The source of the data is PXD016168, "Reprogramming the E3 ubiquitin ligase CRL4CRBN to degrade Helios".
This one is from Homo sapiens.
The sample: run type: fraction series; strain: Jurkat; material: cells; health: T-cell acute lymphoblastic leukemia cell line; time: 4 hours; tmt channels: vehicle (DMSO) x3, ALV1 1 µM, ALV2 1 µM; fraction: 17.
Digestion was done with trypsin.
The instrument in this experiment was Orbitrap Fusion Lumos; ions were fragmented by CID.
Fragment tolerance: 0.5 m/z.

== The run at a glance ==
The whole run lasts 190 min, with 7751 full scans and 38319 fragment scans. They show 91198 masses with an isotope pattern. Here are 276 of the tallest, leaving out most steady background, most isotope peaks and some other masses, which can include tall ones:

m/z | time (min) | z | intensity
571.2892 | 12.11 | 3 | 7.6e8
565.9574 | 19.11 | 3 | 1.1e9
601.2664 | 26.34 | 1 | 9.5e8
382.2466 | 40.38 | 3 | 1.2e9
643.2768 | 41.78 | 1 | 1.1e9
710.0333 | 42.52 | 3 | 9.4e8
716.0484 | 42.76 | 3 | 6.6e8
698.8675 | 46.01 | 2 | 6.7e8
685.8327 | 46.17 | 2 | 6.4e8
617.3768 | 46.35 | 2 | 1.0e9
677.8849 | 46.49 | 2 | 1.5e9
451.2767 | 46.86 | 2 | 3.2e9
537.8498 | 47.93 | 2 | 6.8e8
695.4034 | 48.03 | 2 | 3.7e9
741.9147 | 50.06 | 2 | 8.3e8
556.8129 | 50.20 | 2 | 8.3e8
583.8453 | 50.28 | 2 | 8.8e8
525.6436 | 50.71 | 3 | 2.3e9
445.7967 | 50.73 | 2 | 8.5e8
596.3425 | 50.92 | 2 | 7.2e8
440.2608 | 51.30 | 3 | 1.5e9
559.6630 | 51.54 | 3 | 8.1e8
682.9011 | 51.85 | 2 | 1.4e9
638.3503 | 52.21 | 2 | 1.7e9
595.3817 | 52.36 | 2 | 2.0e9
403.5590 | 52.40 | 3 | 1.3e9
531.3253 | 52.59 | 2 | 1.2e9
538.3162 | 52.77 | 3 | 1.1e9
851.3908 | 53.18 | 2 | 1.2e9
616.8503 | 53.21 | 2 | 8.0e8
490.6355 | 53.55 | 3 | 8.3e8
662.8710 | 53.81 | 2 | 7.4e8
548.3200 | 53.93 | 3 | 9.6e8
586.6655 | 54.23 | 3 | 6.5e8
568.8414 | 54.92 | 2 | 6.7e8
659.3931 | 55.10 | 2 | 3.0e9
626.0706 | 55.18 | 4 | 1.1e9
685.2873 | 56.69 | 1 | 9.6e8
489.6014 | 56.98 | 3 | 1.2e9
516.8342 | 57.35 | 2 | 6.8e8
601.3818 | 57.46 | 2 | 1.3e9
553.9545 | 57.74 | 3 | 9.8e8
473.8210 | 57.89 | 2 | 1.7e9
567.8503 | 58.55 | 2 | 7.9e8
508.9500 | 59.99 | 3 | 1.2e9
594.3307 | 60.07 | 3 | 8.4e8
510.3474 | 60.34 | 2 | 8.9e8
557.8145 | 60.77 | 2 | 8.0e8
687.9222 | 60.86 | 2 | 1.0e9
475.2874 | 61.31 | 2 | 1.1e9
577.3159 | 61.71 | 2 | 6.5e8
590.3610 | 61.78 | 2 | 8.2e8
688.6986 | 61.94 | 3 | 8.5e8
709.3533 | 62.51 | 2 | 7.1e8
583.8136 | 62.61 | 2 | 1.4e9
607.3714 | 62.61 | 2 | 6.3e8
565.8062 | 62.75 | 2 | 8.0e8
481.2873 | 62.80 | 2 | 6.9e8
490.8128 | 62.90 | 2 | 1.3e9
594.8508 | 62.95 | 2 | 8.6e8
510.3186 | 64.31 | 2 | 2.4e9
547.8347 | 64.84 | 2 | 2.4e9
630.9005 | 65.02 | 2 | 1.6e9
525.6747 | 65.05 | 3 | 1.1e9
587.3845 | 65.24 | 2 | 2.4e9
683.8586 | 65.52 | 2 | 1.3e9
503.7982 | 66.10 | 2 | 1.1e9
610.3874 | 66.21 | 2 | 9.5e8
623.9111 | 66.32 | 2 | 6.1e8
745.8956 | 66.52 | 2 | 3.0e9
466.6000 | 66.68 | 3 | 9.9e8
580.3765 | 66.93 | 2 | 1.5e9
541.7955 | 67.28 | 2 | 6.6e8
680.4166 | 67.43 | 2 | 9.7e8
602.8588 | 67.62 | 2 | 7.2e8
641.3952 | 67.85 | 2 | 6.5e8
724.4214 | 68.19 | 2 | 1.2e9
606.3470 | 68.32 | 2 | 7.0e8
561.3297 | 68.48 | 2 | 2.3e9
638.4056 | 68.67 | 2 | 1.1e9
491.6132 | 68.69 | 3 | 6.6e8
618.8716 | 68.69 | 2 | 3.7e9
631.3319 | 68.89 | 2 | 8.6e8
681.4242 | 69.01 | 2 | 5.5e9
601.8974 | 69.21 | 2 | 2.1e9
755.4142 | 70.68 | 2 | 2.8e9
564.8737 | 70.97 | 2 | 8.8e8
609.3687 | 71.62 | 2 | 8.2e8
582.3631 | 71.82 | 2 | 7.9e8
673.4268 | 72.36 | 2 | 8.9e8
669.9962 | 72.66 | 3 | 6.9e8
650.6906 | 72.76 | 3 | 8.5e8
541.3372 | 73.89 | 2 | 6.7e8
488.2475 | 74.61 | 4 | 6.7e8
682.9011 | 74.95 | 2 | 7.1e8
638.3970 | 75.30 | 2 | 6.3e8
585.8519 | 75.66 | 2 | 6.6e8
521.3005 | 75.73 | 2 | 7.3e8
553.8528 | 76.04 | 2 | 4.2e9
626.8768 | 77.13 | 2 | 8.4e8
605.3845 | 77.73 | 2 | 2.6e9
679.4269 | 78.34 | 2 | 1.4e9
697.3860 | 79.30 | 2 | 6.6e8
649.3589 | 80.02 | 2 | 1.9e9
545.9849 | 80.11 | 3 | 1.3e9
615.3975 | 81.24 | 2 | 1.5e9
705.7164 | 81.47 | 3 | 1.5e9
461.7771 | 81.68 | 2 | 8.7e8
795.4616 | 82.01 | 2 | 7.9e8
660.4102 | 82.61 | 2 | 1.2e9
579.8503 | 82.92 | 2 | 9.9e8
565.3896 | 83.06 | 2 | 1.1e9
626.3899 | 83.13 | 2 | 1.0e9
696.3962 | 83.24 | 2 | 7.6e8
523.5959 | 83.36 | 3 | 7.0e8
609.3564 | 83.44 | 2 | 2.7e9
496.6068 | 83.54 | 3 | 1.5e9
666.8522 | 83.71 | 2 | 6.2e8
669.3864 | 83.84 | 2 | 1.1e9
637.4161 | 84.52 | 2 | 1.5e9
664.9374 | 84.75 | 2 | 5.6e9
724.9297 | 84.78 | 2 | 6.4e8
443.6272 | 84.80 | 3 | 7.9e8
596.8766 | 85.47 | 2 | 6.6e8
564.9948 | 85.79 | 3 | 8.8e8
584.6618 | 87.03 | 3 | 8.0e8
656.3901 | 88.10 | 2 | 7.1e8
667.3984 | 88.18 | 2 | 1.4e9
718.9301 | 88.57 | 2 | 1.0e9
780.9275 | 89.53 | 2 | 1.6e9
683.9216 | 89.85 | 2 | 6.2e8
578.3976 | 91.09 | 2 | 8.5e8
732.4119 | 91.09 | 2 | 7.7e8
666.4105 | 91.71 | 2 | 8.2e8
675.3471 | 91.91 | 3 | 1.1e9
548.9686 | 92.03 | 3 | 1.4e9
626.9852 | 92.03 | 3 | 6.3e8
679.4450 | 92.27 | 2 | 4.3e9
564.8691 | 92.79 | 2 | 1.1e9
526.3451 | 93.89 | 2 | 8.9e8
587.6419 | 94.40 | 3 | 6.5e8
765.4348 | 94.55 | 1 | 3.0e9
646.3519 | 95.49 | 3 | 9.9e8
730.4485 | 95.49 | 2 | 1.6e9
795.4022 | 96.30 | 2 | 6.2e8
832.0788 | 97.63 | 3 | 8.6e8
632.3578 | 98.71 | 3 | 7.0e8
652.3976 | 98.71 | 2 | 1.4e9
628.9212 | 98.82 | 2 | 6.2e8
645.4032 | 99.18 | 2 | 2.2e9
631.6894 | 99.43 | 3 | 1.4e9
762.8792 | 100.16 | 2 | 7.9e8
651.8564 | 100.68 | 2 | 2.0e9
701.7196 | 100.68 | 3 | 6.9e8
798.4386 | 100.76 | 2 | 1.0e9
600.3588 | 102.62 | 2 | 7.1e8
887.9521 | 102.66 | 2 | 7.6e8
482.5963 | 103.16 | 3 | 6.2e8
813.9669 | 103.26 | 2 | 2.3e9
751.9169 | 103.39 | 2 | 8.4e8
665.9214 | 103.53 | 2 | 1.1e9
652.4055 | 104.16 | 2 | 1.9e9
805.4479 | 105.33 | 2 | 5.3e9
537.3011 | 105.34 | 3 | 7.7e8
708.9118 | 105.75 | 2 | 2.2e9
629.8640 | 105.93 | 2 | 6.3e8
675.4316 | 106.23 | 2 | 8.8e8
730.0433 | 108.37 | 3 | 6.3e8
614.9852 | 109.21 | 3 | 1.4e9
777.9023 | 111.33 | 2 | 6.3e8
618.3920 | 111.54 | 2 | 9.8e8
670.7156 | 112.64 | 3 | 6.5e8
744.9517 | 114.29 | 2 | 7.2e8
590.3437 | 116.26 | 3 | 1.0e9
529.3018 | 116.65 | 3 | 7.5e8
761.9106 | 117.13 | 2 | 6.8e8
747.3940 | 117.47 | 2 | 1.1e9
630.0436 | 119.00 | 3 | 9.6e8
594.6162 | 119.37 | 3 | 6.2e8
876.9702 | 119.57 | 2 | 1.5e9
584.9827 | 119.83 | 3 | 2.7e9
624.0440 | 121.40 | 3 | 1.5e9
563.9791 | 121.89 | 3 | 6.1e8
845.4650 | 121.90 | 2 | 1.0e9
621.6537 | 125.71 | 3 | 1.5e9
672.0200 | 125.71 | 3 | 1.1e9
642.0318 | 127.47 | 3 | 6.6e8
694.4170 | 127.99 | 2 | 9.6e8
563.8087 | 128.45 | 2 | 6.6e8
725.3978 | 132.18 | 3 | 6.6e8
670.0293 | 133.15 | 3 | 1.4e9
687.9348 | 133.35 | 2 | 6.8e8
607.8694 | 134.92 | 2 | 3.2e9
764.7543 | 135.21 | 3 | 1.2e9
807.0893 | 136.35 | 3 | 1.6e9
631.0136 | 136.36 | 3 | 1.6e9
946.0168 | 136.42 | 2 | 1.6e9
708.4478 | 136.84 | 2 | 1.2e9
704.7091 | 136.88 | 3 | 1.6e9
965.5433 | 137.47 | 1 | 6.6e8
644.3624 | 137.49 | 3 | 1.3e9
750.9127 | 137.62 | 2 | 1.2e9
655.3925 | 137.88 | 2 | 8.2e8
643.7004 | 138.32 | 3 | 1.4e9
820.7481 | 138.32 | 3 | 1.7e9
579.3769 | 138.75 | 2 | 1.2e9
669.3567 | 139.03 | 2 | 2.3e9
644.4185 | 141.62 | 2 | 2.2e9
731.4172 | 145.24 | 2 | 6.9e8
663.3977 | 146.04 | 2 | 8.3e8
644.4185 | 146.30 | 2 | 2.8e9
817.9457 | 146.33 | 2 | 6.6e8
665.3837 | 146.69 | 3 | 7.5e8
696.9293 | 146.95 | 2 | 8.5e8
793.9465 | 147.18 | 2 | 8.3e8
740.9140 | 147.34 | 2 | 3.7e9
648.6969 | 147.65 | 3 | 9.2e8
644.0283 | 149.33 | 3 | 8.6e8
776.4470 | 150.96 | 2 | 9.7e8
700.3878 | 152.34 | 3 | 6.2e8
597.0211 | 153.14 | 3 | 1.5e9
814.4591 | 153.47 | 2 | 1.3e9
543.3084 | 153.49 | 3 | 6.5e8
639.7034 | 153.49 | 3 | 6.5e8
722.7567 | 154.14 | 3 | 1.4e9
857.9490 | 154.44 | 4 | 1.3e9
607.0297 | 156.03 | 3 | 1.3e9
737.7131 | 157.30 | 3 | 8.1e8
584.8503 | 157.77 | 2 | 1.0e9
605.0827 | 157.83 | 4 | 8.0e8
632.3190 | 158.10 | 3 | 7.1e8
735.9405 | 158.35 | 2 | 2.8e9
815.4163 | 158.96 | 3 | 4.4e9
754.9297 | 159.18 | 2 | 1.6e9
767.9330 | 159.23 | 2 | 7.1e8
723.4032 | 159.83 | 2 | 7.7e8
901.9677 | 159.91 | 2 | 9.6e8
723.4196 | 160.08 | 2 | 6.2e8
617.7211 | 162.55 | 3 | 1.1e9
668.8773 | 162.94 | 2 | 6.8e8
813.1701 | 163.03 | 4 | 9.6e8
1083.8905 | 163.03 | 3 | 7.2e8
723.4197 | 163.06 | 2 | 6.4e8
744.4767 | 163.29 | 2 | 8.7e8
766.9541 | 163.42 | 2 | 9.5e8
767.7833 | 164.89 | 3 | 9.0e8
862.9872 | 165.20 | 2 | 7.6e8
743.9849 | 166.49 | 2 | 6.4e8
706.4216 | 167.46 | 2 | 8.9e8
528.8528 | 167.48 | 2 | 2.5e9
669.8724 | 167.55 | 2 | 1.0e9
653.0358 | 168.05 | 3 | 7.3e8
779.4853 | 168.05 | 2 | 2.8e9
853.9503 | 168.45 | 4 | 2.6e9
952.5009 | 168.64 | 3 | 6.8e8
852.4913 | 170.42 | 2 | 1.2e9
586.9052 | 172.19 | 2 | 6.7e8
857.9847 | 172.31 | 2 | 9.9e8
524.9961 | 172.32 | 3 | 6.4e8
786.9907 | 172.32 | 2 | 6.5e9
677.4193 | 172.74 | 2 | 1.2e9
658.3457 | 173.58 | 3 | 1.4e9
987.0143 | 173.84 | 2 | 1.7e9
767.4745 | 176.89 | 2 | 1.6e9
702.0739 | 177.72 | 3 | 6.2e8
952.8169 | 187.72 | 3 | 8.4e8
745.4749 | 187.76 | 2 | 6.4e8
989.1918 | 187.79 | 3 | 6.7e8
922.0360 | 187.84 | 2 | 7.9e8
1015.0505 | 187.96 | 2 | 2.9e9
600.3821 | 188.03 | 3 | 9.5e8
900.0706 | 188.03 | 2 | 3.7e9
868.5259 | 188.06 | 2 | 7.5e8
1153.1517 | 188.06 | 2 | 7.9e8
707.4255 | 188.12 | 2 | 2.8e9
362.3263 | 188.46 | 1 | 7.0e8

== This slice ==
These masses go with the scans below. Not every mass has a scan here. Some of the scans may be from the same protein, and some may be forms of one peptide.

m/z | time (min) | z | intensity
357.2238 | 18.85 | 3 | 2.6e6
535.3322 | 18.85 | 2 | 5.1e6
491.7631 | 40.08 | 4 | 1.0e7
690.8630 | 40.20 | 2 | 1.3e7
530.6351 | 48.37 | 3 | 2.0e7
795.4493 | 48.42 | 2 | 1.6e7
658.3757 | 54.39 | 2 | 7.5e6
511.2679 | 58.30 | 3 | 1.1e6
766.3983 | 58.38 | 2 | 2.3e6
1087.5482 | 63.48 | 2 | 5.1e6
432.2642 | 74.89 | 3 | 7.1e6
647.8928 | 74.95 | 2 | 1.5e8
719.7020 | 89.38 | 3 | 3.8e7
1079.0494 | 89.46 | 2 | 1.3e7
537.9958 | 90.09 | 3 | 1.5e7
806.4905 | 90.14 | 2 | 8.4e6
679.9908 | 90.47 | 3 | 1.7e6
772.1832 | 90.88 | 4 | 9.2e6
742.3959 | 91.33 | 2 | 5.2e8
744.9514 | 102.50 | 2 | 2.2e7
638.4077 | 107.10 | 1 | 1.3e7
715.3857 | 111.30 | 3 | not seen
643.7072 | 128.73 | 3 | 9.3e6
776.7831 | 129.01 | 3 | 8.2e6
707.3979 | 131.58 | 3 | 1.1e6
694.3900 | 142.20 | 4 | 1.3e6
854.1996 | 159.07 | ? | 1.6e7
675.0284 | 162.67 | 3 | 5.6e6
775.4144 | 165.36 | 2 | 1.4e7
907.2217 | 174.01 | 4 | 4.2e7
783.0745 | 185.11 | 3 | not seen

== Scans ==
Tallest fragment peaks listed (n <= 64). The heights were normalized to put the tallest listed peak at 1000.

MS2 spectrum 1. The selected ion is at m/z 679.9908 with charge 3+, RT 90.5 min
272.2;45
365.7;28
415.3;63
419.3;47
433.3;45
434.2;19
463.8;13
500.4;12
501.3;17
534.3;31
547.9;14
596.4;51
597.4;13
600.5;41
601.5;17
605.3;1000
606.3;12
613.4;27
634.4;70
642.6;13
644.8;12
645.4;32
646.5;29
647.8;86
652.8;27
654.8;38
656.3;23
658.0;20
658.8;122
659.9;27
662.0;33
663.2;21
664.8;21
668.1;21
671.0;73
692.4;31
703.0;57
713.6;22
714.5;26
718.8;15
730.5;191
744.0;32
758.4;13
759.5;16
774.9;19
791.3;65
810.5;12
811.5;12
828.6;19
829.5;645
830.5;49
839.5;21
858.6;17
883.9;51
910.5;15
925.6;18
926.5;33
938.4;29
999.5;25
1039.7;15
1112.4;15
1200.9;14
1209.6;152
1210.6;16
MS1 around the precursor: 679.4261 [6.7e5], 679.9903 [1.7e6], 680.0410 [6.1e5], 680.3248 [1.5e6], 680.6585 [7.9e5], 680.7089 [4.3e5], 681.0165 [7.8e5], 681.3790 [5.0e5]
Best hit: [TMT6plex]-ANEDAVPLC[Carbamidomethyl]M[Oxidation]SADFPR, firm, 99%
Protein: Alpha-ketoglutarate-dependent dioxygenase FTO (FTO, Q9C0B1)
Identified fragments:
272.2  y2
415.3  b2
419.3  y3
534.3  y4
596.4  y10-H2O++
600.5  b9++
605.3  y5
606.3  y5 13C
654.8  y11++
664.8  b10-H2O++
692.4  y6
730.5  b5
744.0  b12-H2O++
829.5  b6
830.5  b6 13C
839.5  y7
883.9  b14++
926.5  b7
999.5  y8
1209.6  y10
1210.6  y10 13C

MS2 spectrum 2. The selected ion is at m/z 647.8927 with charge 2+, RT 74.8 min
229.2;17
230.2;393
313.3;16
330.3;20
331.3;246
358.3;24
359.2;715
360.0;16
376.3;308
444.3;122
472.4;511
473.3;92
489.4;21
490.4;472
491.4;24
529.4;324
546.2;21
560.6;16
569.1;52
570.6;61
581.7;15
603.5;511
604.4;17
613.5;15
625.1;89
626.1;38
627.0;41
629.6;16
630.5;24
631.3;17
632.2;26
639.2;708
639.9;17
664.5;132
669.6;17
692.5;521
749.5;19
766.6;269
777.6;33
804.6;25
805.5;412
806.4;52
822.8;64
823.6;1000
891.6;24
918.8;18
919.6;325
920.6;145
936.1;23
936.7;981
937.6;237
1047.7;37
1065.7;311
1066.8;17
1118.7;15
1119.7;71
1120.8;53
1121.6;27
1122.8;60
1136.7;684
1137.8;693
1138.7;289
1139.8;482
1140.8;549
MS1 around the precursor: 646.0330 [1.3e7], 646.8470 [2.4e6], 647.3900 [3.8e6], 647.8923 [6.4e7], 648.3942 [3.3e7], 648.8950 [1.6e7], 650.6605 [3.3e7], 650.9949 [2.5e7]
Best hit: [TMT6plex]-ELGYLNK[TMT6plex], firm, 99%
Protein: TRAF-interacting protein with FHA domain-containing protein A (TIFA, Q96CG3)
Identified fragments:
331.3  a1
358.3  y1-H2O
359.2  b1
360.0  b1 13C
376.3  y1
444.3  a2
472.4  b2
473.3  b2 13C
490.4  y2
491.4  y2 13C
529.4  b3
603.5  y3
604.4  y3 13C
639.2  precursor-H2O++
664.5  a4
692.5  b4
766.6  y4
777.6  a5
805.5  b5
823.6  y5
891.6  a6
919.6  b6
920.6  b6 13C
936.7  y6
937.6  y6 13C

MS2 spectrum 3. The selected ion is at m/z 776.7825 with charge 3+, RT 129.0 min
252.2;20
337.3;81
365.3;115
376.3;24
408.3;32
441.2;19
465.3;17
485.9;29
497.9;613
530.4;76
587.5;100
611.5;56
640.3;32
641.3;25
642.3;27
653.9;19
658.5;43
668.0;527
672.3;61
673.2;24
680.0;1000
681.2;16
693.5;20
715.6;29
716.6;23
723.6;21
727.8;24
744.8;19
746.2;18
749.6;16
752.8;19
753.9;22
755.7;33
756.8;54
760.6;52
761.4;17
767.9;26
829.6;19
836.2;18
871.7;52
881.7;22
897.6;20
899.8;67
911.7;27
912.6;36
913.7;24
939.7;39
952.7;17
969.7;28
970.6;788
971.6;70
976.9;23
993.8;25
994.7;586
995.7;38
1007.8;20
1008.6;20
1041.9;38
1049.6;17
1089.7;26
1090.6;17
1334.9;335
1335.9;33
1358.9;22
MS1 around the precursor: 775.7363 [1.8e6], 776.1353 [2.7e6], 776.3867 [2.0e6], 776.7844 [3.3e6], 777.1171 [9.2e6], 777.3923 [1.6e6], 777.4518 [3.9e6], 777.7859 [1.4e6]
Best hit: [TMT6plex]-ATLPDTAAPPGLPPAAAGPGK[TMT6plex], firm, 99%
Protein: Protein mono-ADP-ribosyltransferase PARP14 (PARP14, Q460N5)
Identified fragments:
365.3  y6++
376.3  y1
497.9  y9++
530.4  y3
587.5  y4
611.5  b11++
658.5  y5
668.0  b12++
680.0  y13++
715.6  y14++
897.6  y8
939.7  b19-H2O++
970.6  b8
971.6  b8 13C
994.7  y9
995.7  y9 13C
1334.9  b12
1335.9  b12 13C
1358.9  y13

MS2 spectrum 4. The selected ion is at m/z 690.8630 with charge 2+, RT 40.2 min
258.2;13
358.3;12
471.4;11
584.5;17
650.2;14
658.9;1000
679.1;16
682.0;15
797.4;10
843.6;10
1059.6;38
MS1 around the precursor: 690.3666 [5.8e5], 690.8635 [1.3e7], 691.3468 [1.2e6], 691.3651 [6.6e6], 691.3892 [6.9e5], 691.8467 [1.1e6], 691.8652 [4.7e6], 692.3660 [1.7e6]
Best hit: [TMT6plex]-QLIMQSEM[Oxidation]R, fair, 80%; [TMT6plex]-QLIM[Oxidation]QSEMR, speculative, 10%
Positional isomers that this scan does not fully resolve.
Protein: Plasminogen receptor (KT) (PLGRKT, Q9HBL7)
Identified fragments for the leading candidate:
358.3  b1
471.4  b2
584.5  b3
843.6  b5
1059.6  b7

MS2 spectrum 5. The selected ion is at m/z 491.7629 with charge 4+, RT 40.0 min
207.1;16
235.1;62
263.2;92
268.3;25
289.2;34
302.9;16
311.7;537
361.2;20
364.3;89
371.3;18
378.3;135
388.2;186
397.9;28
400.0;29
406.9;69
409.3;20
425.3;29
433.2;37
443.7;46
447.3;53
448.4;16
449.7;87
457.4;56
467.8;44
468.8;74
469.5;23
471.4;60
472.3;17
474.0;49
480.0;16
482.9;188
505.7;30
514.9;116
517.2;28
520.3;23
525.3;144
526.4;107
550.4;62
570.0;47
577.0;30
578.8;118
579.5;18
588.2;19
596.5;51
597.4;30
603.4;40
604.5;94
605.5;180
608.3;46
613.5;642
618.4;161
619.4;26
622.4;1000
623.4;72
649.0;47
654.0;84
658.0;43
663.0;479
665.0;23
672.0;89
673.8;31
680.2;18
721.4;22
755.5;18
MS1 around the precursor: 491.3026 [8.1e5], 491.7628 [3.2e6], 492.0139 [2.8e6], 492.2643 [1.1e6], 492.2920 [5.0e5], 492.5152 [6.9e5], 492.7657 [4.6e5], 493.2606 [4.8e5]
Best hit: [TMT6plex]-QLFHGTDAGSVPHVNR, firm, 99%
Protein: Protein mono-ADP-ribosyltransferase PARP14 (PARP14, Q460N5)
Identified fragments:
263.2  y4++
289.2  y2
311.7  y5++
378.3  b4++
388.2  y3
433.2  y8++
449.7  y13+++
468.8  y9++
471.4  b2
472.3  b2 13C
514.9  b7++
525.3  y4
550.4  b8++
577.0  y11++
578.8  b9++
605.5  y12++
613.5  b10-H2O++
618.4  b3
619.4  b3 13C
622.4  y5
623.4  y5 13C
663.0  b11-H2O++
672.0  b11++
673.8  y13++
755.5  b4

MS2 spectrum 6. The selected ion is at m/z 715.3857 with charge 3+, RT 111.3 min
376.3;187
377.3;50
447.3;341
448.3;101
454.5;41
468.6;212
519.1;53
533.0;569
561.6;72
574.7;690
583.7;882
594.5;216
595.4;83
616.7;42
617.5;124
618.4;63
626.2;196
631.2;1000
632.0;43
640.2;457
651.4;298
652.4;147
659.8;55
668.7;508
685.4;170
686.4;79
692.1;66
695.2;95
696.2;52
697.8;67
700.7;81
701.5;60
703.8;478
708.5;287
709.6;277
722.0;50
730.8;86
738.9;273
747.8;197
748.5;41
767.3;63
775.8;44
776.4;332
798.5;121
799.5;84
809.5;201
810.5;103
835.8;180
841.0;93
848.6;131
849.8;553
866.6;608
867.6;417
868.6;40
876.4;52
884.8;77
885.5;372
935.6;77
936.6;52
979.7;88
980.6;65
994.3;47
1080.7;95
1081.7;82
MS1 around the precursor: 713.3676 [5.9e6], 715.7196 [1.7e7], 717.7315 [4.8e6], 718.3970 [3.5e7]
Best hit: [TMT6plex]-YYELHETIGTGGFAK[TMT6plex], firm, 99%
Protein: Maternal embryonic leucine zipper kinase (MELK, Q14680)
Identified fragments:
376.3  y1
377.3  y1 13C
447.3  y2
448.3  y2 13C
468.6  b5++
533.0  b6++
583.7  b7++
594.5  y3
595.4  y3 13C
640.2  b8++
651.4  y4
652.4  y4 13C
668.7  b9++
685.4  b3
686.4  b3 13C
708.5  y5
730.8  y12++
747.8  b11++
798.5  b4
809.5  y6
810.5  y6 13C
848.6  y7-H2O
849.8  b13++
866.6  y7
867.6  y7 13C
935.6  b5
936.6  b5 13C
979.7  y8
980.6  y8 13C
1080.7  y9
1081.7  y9 13C

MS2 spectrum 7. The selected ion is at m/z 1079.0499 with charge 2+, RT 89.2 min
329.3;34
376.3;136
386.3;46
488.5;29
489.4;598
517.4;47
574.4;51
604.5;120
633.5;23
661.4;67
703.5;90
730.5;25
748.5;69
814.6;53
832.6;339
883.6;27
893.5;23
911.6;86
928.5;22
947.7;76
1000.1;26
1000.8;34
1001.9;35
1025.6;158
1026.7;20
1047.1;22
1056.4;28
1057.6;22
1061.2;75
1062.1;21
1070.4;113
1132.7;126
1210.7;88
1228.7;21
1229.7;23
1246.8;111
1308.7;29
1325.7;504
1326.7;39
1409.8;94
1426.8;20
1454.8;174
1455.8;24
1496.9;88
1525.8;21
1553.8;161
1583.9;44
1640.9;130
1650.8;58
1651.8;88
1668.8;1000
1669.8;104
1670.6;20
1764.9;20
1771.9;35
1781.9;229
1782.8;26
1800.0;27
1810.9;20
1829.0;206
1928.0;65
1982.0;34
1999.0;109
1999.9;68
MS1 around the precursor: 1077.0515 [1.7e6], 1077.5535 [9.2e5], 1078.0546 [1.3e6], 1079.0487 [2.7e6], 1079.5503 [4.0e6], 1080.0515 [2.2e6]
Best hit: [TMT6plex]-VGMGSSYNGQDEVDIK[TMT6plex], firm, 99%
Protein: Alpha-ketoglutarate-dependent dioxygenase FTO (FTO, Q9C0B1)
Identified fragments:
329.3  b1
376.3  y1
386.3  b2
489.4  y2 or a3
517.4  b3
574.4  b4
604.5  y3
633.5  a5
661.4  b5
703.5  y4
730.5  b6-H2O
748.5  b6
814.6  y5-H2O
832.6  y5
883.6  a7
893.5  b7-H2O
911.6  b7
947.7  y6
1025.6  b8
1026.7  b8 13C
1070.4  precursor-H2O++
1132.7  y8
1210.7  b10
1228.7  y9-H2O
1229.7  y9-NH3
1246.8  y9
1308.7  b11-NH3
1325.7  b11
1326.7  b11 13C
1409.8  y10
1426.8  a12
1454.8  b12
1455.8  b12 13C
1496.9  y11
1525.8  a13
1553.8  b13
1583.9  y12
1640.9  y13
1650.8  b14-H2O
1651.8  b14-NH3
1668.8  b14
1669.8  b14 13C
1764.9  b15-NH3
1771.9  y14
1781.9  b15
1782.8  b15 13C
1810.9  y15-H2O
1829.0  y15

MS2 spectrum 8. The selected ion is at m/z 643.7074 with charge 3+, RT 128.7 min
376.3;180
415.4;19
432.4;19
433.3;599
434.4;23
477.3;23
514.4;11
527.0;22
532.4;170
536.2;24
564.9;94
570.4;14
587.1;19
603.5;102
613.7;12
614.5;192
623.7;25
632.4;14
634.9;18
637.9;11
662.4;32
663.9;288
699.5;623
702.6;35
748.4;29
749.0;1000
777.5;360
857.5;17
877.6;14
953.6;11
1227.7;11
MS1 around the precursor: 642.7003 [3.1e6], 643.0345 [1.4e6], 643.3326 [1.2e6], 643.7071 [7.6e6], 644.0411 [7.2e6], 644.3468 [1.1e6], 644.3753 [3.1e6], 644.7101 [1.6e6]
Best hit: [TMT6plex]-EAQAAEELGVVAVGK[TMT6plex], good, 90%
Protein: Apolipoprotein B receptor (APOBR, Q0VD83)
Identified fragments:
376.3  y1
433.3  y2
434.4  y2 13C
477.3  y8-H2O++
532.4  y3
536.2  b8++
564.9  b9++
603.5  y4
614.5  b10++
663.9  b11++
699.5  b12++
702.6  y5
749.0  b13++
777.5  b14++
1227.7  b10

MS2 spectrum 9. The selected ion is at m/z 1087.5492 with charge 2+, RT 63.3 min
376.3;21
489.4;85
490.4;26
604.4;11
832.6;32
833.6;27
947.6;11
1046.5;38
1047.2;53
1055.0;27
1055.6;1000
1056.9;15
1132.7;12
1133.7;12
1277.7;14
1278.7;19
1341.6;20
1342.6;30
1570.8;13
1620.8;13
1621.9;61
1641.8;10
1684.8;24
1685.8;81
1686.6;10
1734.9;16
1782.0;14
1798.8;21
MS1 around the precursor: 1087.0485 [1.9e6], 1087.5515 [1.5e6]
Best hit: [TMT6plex]-VGM[Oxidation]GSSYNGQDEVDIK[TMT6plex] selected as M+1, tentative, 50%; [TMT6plex]-VGM[Oxidation]GSSYN[Deamidated]GQDEVDIK[TMT6plex], tentative, 40%; something else, speculative, 10%
The 1 Da shift has two readings: isotope or deamidation.
Protein: Alpha-ketoglutarate-dependent dioxygenase FTO (FTO, Q9C0B1)
Identified fragments for the leading candidate:
376.3  y1
489.4  y2
490.4  y2 13C
604.4  y3
832.6  y5
947.6  y6
1341.6  b11
1684.8  b14

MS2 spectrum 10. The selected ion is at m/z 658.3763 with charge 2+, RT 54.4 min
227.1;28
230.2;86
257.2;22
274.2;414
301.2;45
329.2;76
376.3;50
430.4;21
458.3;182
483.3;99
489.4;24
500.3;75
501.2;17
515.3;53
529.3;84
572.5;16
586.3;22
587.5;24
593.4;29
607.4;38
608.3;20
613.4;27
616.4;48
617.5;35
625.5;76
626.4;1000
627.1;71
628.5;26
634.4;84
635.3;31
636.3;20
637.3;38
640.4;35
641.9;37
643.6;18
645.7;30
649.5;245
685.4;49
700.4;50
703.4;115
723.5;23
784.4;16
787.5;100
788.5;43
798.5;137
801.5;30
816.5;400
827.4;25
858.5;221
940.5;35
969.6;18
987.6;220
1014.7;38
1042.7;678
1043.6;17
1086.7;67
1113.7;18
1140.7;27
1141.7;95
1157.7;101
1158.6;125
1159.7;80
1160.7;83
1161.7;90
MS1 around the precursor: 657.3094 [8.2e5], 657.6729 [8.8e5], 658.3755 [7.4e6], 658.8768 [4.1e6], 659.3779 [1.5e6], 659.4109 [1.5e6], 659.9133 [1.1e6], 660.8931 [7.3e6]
Best hit: [TMT6plex]-VEASSLPEVR, firm, 99%
Protein: La-related protein 7 (LARP7, Q4G0J3)
Identified fragments:
257.2  y2-NH3
274.2  y2
301.2  a1
329.2  b1
430.4  a2
458.3  b2
483.3  y4-NH3
500.3  y4
501.2  y4 13C
529.3  b3
613.4  y5
616.4  b4
649.5  precursor-H2O++
685.4  b5-H2O
700.4  y6
703.4  b5
787.5  y7
798.5  b6-H2O
816.5  b6
858.5  y8
969.6  y9-H2O
987.6  y9
1014.7  a8
1042.7  b8
1043.6  b8 13C
1141.7  b9

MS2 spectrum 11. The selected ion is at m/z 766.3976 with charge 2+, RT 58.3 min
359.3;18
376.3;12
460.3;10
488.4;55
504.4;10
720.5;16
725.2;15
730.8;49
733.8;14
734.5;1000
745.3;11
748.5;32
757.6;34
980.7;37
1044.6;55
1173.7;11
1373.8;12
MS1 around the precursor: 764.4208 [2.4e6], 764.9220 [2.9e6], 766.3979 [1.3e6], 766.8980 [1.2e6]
Best hit: [TMT6plex]-EEPYFGM[Oxidation]GK[TMT6plex], good, 90%
Protein: Alpha-ketoglutarate-dependent dioxygenase FTO (FTO, Q9C0B1)
Identified fragments:
376.3  y1
460.3  a2
488.4  b2
748.5  b4
757.6  precursor-H2O++
1044.6  y7
1173.7  y8

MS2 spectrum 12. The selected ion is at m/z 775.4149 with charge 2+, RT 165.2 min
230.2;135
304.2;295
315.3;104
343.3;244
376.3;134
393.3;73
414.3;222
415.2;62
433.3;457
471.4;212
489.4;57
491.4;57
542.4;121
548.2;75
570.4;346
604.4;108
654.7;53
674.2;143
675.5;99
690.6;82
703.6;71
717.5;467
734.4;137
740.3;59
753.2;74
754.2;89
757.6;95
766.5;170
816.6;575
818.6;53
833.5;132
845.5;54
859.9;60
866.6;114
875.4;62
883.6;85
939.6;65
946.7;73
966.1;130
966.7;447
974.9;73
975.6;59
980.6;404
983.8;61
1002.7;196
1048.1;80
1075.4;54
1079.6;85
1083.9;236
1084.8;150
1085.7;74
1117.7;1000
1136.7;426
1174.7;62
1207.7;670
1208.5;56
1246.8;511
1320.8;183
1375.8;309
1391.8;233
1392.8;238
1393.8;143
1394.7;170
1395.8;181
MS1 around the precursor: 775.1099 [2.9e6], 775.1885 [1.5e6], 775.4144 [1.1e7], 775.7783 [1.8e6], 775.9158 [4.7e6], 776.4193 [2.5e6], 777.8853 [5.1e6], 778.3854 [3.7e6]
Best hit: [TMT6plex]-LAGVFVWDEER, firm, 99%
Protein: StAR-related lipid transfer protein 7, mitochondrial (STARD7, Q9NQZ5)
Identified fragments:
304.2  y2
315.3  a1
343.3  b1
414.3  b2
433.3  y3
471.4  b3
542.4  a4
548.2  y4
570.4  b4
604.4  y10++
717.5  b5
734.4  y5
766.5  precursor-H2O++
816.6  b6
833.5  y6
980.6  y7
1002.7  b7
1079.6  y8
1117.7  b8
1136.7  y9
1207.7  y10
1208.5  y10 13C
1246.8  b9
1375.8  b10

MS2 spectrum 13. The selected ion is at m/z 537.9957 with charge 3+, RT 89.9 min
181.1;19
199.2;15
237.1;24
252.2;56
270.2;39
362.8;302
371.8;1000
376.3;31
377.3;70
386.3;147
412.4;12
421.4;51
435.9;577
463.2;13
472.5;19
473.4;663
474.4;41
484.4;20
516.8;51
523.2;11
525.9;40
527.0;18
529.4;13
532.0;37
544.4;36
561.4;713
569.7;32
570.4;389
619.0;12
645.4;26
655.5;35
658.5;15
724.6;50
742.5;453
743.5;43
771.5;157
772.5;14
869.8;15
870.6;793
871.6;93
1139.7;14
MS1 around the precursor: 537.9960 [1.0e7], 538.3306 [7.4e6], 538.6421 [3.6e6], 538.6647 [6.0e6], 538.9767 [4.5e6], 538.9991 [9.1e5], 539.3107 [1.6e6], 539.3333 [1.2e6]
Best hit: [TMT6plex]-TPETLVPTAPK[TMT6plex], firm, 98%
Protein: Mediator of DNA damage checkpoint protein 1 (MDC1, Q14676)
Identified fragments:
237.1  y2++
362.8  y5-H2O++
371.8  y5++
376.3  y1
377.3  b5-H2O++
386.3  b5++
421.4  y6++
435.9  b6++
473.4  y2
474.4  y2 13C
484.4  b7++
525.9  b8-H2O++
544.4  y3
561.4  b9-H2O++
570.4  b9++
645.4  y4
724.6  y5-H2O
742.5  y5
743.5  y5 13C
771.5  b5
772.5  b5 13C
870.6  b6
871.6  b6 13C
1139.7  b9

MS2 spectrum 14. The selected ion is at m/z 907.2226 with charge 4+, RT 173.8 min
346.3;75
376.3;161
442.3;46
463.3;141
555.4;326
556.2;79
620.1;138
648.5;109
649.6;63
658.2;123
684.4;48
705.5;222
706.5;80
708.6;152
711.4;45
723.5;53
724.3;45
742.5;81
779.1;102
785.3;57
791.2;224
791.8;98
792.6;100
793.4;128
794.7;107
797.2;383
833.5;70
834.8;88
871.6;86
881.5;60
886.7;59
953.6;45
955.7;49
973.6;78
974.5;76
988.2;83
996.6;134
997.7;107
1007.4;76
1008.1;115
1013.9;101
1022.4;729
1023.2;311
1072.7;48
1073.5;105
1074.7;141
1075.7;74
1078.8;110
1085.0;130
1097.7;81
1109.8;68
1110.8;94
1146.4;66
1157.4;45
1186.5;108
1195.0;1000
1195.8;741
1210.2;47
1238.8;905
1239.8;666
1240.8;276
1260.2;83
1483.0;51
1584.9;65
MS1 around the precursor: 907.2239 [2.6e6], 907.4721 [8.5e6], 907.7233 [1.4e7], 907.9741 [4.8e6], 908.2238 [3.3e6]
Best hit: [TMT6plex]-PVEPAASDLEPFTPTDQSVTPEAIAQGGQSK[TMT6plex], firm, 99%
Protein: Mediator of DNA damage checkpoint protein 1 (MDC1, Q14676)
Identified fragments:
376.3  y1
463.3  y2
555.4  b3
556.2  b3 13C
620.1  b10++
648.5  y4
658.2  y11++
705.5  y5
706.5  y5 13C
708.6  y12++
723.5  b5
792.6  b13++ or y14-H2O++
833.5  y6
881.5  b7
973.6  y17++
996.6  b8
997.7  b8 13C
1022.4  y18++
1072.7  y19++
1109.8  b9
1146.4  y20++
1195.0  y21++
1238.8  b10
1239.8  b10 13C
1483.0  b12
1584.9  y14-NH3

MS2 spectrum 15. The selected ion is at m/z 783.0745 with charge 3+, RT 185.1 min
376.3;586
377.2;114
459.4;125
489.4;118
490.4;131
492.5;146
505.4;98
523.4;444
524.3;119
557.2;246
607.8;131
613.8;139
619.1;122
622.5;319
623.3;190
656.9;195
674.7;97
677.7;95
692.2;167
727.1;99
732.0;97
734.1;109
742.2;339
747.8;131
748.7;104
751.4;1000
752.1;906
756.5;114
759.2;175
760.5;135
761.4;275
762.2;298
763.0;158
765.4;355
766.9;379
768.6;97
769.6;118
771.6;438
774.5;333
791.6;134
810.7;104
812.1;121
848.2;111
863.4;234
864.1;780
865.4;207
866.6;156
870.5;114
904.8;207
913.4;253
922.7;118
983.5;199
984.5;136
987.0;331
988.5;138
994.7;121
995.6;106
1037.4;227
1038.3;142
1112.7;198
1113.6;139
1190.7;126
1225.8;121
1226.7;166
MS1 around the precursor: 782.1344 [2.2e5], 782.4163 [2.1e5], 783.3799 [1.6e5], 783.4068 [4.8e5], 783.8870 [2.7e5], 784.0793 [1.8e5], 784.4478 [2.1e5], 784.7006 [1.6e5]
Best hit: [TMT6plex]-LFGC[Carbamidomethyl]YIELQENEVM[Oxidation]K[TMT6plex], firm, 99%
Protein: Protein mono-ADP-ribosyltransferase PARP14 (PARP14, Q460N5)
Identified fragments:
376.3  y1
377.2  y1 13C
490.4  b2
523.4  y2
524.3  y2 13C
613.8  b8++
622.5  y3
677.7  b9++
742.2  b10++
751.4  y4
863.4  b12++
865.4  y5
870.5  b5
913.4  b13++
983.5  b6
984.5  b6 13C

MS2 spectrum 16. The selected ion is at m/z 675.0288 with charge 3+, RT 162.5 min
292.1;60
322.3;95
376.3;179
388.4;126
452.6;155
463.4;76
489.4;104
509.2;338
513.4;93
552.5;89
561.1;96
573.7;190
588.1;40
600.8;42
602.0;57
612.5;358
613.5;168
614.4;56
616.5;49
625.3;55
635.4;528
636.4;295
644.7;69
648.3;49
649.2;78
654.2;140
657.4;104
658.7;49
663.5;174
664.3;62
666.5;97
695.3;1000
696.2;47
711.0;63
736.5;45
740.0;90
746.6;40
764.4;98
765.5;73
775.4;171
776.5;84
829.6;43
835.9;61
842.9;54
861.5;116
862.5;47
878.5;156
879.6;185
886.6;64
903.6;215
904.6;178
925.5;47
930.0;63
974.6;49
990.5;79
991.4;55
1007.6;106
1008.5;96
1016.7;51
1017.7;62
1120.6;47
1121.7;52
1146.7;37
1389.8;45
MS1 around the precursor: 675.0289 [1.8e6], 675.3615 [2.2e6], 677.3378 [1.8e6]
Best hit: [TMT6plex]-GLIVYQLENQ[Deamidated]PSEFR, good, 85%; [TMT6plex]-GLIVYQLEN[Deamidated]QPSEFR, speculative, 10%
Positional isomers that this scan does not fully resolve.
Protein: mRNA export factor RAE1 (RAE1, P78406)
Identified fragments for the leading candidate:
322.3  y2
388.4  b5++
452.6  b6++
509.2  b7++
513.4  b3
561.1  y9++
573.7  b8++
612.5  b4
613.5  b4 13C
635.4  y5
695.3  b10++
764.4  y6
775.4  b5
776.5  b5 13C
861.5  y7-NH3
862.5  y7-NH3 13C
878.5  y7
886.6  b6-NH3
903.6  b6
990.5  y8-NH3
991.4  y8-NH3 13C
1007.6  y8
1016.7  b7
1120.6  y9

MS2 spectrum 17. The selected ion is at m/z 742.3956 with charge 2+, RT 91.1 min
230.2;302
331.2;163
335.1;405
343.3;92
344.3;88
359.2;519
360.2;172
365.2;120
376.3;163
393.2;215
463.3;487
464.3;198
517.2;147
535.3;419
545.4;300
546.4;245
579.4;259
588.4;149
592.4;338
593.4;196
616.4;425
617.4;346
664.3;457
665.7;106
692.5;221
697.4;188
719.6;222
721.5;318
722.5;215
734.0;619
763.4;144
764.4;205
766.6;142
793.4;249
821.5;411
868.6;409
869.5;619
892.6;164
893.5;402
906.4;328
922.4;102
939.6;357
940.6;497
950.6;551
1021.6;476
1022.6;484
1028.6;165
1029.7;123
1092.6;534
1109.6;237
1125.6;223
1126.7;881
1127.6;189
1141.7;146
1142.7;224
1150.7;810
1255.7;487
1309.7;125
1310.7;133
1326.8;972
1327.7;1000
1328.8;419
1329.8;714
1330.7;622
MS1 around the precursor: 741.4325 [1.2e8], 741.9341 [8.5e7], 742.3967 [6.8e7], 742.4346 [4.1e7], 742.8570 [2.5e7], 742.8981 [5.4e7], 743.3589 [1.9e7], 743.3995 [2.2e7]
Best hit: [TMT6plex]-EWAFEESK[TMT6plex], firm, 99%
Protein: L-aminoadipate-semialdehyde dehydrogenase-phosphopantetheinyl transferase (AASDHPPT, Q9NRN7)
Identified fragments:
331.2  a1
359.2  b1
360.2  b1 13C
376.3  y1
463.3  y2
464.3  y2 13C
517.2  a2
545.4  b2
588.4  a3
592.4  y3
616.4  b3
721.5  y4
763.4  b4
868.6  y5
892.6  b5
939.6  y6
1021.6  b6
1125.6  y7

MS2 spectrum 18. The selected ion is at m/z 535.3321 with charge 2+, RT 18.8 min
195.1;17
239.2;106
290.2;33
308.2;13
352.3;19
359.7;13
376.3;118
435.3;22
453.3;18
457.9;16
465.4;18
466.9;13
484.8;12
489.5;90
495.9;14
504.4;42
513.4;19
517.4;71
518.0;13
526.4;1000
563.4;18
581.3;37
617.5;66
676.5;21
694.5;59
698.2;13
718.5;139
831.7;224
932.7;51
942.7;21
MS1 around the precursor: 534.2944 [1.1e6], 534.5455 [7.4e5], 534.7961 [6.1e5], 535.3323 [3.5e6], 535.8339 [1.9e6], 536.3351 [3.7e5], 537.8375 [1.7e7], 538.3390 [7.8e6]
Best hit: HTLTQIK[TMT6plex], firm, 99%
Protein: T-complex protein 1 subunit zeta (CCT6A, P40227)
Identified fragments:
239.2  b2
352.3  b3
376.3  y1
435.3  b4-H2O
453.3  b4
489.5  y2
526.4  precursor-H2O++
563.4  b5-H2O
581.3  b5
617.5  y3
676.5  b6-H2O
694.5  b6
718.5  y4
831.7  y5
932.7  y6

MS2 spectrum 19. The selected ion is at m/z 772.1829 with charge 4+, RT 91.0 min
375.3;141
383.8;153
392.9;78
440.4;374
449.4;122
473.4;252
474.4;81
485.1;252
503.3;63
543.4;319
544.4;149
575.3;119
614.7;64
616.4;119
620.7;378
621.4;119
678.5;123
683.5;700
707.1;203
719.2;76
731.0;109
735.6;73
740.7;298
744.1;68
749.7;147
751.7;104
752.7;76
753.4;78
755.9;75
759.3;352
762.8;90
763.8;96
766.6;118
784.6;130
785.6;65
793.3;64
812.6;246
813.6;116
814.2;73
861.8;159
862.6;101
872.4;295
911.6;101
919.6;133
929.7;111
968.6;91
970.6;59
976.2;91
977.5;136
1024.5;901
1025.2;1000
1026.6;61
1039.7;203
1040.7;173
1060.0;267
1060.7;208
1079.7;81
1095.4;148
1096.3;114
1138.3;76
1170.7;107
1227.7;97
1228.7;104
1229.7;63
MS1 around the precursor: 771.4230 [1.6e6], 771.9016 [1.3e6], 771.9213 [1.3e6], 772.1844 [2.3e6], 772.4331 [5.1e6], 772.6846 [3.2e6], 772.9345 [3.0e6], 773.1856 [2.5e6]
Best hit: [TMT6plex]-AAGNPGSLAAPIDHK[TMT6plex]PC[Carbamidomethyl]SAPLEPK[TMT6plex], good, 90%
Protein: Mediator of DNA damage checkpoint protein 1 (MDC1, Q14676)
Identified fragments:
392.9  b7++
473.4  y2
474.4  y2 13C
543.4  b4
544.4  b4 13C
616.4  b12-H2O++
620.7  b15+++
707.1  y15+++
751.7  b14++
766.6  b7-H2O
784.6  b7
785.6  b7 13C
793.3  y10++
812.6  y5
813.6  y5 13C
861.8  y11++
968.6  b9
970.6  y7
1024.5  y14++
1039.7  b10
1060.0  y15++
1095.4  y16++
1227.7  y9

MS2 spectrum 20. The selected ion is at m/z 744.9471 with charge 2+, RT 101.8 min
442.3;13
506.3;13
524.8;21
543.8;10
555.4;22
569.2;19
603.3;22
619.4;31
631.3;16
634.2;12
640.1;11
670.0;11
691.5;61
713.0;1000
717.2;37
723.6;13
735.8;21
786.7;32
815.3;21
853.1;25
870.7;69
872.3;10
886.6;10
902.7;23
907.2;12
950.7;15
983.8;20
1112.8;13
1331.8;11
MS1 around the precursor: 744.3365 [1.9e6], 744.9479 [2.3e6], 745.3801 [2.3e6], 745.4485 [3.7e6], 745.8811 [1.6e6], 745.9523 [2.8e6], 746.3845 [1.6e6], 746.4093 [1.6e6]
Best hit: [TMT6plex]-M[Oxidation]ELPAVNLK[TMT6plex], good, 90%
Protein: Type-1 angiotensin II receptor-associated protein (AGTRAP, Q6RW13)
Identified fragments:
506.3  b2
619.4  b3
870.7  y6
983.8  y7

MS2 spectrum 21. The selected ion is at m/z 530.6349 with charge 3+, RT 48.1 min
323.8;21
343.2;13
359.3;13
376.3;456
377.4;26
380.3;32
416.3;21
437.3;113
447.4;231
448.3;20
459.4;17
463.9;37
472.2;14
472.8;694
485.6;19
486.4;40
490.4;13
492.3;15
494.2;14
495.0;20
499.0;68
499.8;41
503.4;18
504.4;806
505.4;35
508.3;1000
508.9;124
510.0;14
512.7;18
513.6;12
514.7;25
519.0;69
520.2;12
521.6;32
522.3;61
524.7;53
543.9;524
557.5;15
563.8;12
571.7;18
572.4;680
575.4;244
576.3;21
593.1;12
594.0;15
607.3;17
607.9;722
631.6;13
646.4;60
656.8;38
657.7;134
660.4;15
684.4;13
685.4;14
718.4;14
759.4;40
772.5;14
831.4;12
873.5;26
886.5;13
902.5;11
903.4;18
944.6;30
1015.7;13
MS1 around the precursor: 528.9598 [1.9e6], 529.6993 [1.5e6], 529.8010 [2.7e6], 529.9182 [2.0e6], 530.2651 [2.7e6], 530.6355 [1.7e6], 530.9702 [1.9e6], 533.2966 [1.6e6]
Best hit: [TMT6plex]-SDIDVNAAAGAK[TMT6plex], firm, 99%
Protein: CLIP-associating protein 2 (CLASP2, O75122)
Identified fragments:
323.8  y5++
376.3  y1
377.4  y1 13C
416.3  y7++
437.3  b6++
447.4  y2
448.3  y2 13C
463.9  b7-H2O++
472.8  b7++
486.4  y3-H2O
504.4  y3
505.4  y3 13C
508.3  b8++
543.9  b9++
572.4  b10++
575.4  y4
576.3  y4 13C
607.9  b11++
646.4  y5
759.4  b5
873.5  b6
944.6  b7

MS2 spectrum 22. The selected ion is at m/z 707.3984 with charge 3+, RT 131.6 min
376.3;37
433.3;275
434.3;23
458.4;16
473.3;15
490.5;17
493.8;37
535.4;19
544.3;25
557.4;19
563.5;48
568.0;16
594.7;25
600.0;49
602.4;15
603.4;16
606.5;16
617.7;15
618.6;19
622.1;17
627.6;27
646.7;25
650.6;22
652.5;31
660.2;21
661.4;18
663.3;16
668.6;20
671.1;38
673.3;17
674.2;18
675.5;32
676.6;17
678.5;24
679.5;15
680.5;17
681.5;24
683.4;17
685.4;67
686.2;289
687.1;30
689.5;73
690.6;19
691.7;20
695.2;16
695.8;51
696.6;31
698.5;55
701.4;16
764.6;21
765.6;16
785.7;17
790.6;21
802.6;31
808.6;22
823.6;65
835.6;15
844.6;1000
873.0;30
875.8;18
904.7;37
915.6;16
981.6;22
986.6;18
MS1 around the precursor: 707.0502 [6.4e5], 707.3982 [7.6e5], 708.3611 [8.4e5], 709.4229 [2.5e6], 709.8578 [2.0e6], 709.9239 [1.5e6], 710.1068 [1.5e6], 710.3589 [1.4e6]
Best hit: no reliable match

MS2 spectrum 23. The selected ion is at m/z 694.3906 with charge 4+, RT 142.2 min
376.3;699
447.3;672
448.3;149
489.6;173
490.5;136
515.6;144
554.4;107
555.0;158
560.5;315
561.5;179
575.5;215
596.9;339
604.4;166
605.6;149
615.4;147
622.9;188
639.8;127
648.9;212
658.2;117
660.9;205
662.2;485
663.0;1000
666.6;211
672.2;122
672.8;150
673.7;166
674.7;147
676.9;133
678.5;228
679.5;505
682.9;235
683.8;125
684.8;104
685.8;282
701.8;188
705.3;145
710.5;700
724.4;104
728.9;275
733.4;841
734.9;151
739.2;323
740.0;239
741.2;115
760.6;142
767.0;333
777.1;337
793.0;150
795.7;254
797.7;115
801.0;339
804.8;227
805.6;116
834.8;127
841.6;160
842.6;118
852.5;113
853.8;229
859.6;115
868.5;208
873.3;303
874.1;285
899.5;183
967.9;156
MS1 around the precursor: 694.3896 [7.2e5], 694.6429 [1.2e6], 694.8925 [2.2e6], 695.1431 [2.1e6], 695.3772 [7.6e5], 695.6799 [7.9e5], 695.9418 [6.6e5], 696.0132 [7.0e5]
Best hit: [TMT6plex]-DGNVLLHEMQIQHPTASLIAK[TMT6plex] selected as M+1, tentative, 55%; [TMT6plex]-DGNVLLHEMQIQ[Deamidated]HPTASLIAK[TMT6plex], speculative, 20%; [TMT6plex]-DGNVLLHEMQ[Deamidated]IQHPTASLIAK[TMT6plex], speculative, 10%; something else, speculative, 15%
Protein: T-complex protein 1 subunit zeta (CCT6A, P40227)
Identified fragments for the leading candidate:
376.3  y1
447.3  y2
448.3  y2 13C
554.4  b8++
560.5  y3
615.4  b4
673.7  y4
710.5  b5-H2O
760.6  y5
841.6  b6
873.3  b13++

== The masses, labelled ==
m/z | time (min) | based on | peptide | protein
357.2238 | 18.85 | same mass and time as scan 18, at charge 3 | HTLTQIK[TMT6plex] | CCT6A
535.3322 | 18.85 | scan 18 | HTLTQIK[TMT6plex] | CCT6A
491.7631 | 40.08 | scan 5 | [TMT6plex]-QLFHGTDAGSVPHVNR | PARP14
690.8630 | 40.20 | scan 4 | [TMT6plex]-QLIMQSEM[Oxidation]R (site uncertain) | PLGRKT
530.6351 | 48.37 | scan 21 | [TMT6plex]-SDIDVNAAAGAK[TMT6plex] | CLASP2
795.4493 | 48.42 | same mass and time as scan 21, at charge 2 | [TMT6plex]-SDIDVNAAAGAK[TMT6plex] | CLASP2
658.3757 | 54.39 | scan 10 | [TMT6plex]-VEASSLPEVR | LARP7
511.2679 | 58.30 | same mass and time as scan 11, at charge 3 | [TMT6plex]-EEPYFGM[Oxidation]GK[TMT6plex] | FTO
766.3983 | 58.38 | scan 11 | [TMT6plex]-EEPYFGM[Oxidation]GK[TMT6plex] | FTO
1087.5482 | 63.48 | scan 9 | [TMT6plex]-VGM[Oxidation]GSSYNGQDEVDIK[TMT6plex] selected as M+1 (uncertain) | FTO
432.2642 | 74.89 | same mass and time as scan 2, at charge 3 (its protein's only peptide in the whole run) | [TMT6plex]-ELGYLNK[TMT6plex] | TIFA (rests on one peptide)
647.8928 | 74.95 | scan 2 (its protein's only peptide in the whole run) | [TMT6plex]-ELGYLNK[TMT6plex] | TIFA (rests on one peptide)
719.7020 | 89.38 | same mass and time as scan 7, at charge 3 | [TMT6plex]-VGMGSSYNGQDEVDIK[TMT6plex] | FTO
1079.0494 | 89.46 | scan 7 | [TMT6plex]-VGMGSSYNGQDEVDIK[TMT6plex] | FTO
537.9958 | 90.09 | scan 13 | [TMT6plex]-TPETLVPTAPK[TMT6plex] | MDC1
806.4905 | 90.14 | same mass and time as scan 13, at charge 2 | [TMT6plex]-TPETLVPTAPK[TMT6plex] | MDC1
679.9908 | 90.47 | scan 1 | [TMT6plex]-ANEDAVPLC[Carbamidomethyl]M[Oxidation]SADFPR | FTO
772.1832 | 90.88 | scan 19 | [TMT6plex]-AAGNPGSLAAPIDHK[TMT6plex]PC[Carbamidomethyl]SAPLEPK[TMT6plex] | MDC1
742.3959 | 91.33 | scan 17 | [TMT6plex]-EWAFEESK[TMT6plex] | AASDHPPT
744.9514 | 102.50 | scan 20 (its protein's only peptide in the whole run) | [TMT6plex]-M[Oxidation]ELPAVNLK[TMT6plex] | AGTRAP (rests on one peptide)
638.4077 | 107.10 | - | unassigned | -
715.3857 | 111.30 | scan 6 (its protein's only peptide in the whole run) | [TMT6plex]-YYELHETIGTGGFAK[TMT6plex] | MELK (rests on one peptide)
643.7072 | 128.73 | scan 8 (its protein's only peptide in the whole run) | [TMT6plex]-EAQAAEELGVVAVGK[TMT6plex] | APOBR (rests on one peptide)
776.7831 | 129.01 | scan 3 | [TMT6plex]-ATLPDTAAPPGLPPAAAGPGK[TMT6plex] | PARP14
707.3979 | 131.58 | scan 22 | unassigned | -
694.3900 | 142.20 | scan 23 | [TMT6plex]-DGNVLLHEMQIQHPTASLIAK[TMT6plex] selected as M+1 (modification uncertain) | CCT6A
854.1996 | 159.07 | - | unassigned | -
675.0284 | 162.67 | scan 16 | [TMT6plex]-GLIVYQLENQ[Deamidated]PSEFR (site uncertain) | RAE1
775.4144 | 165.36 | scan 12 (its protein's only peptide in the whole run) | [TMT6plex]-LAGVFVWDEER | STARD7 (rests on one peptide)
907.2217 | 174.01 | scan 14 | [TMT6plex]-PVEPAASDLEPFTPTDQSVTPEAIAQGGQSK[TMT6plex] | MDC1
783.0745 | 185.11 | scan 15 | [TMT6plex]-LFGC[Carbamidomethyl]YIELQENEVM[Oxidation]K[TMT6plex] | PARP14

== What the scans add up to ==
- Scans 1, 7, 9 and 11: 3 peptides of Alpha-ketoglutarate-dependent dioxygenase FTO (FTO, Q9C0B1). These scans cover residues 163-194 and 217-225 of its 505 residues.
- Scans 3, 5 and 15: 3 peptides of Protein mono-ADP-ribosyltransferase PARP14 (PARP14, Q460N5). These scans cover residues 768-782, 980-1000 and 1679-1694 of its 1801 residues.
- Scans 13, 14 and 19: 3 peptides of Mediator of DNA damage checkpoint protein 1 (MDC1, Q14676). These scans cover residues 1403-1413, 1652-1682 and 1726-1749 of its 2089 residues.
- Scans 18 and 23: 2 peptides of T-complex protein 1 subunit zeta (CCT6A, P40227). These scans cover residues 59-79 and 382-388 of its 531 residues.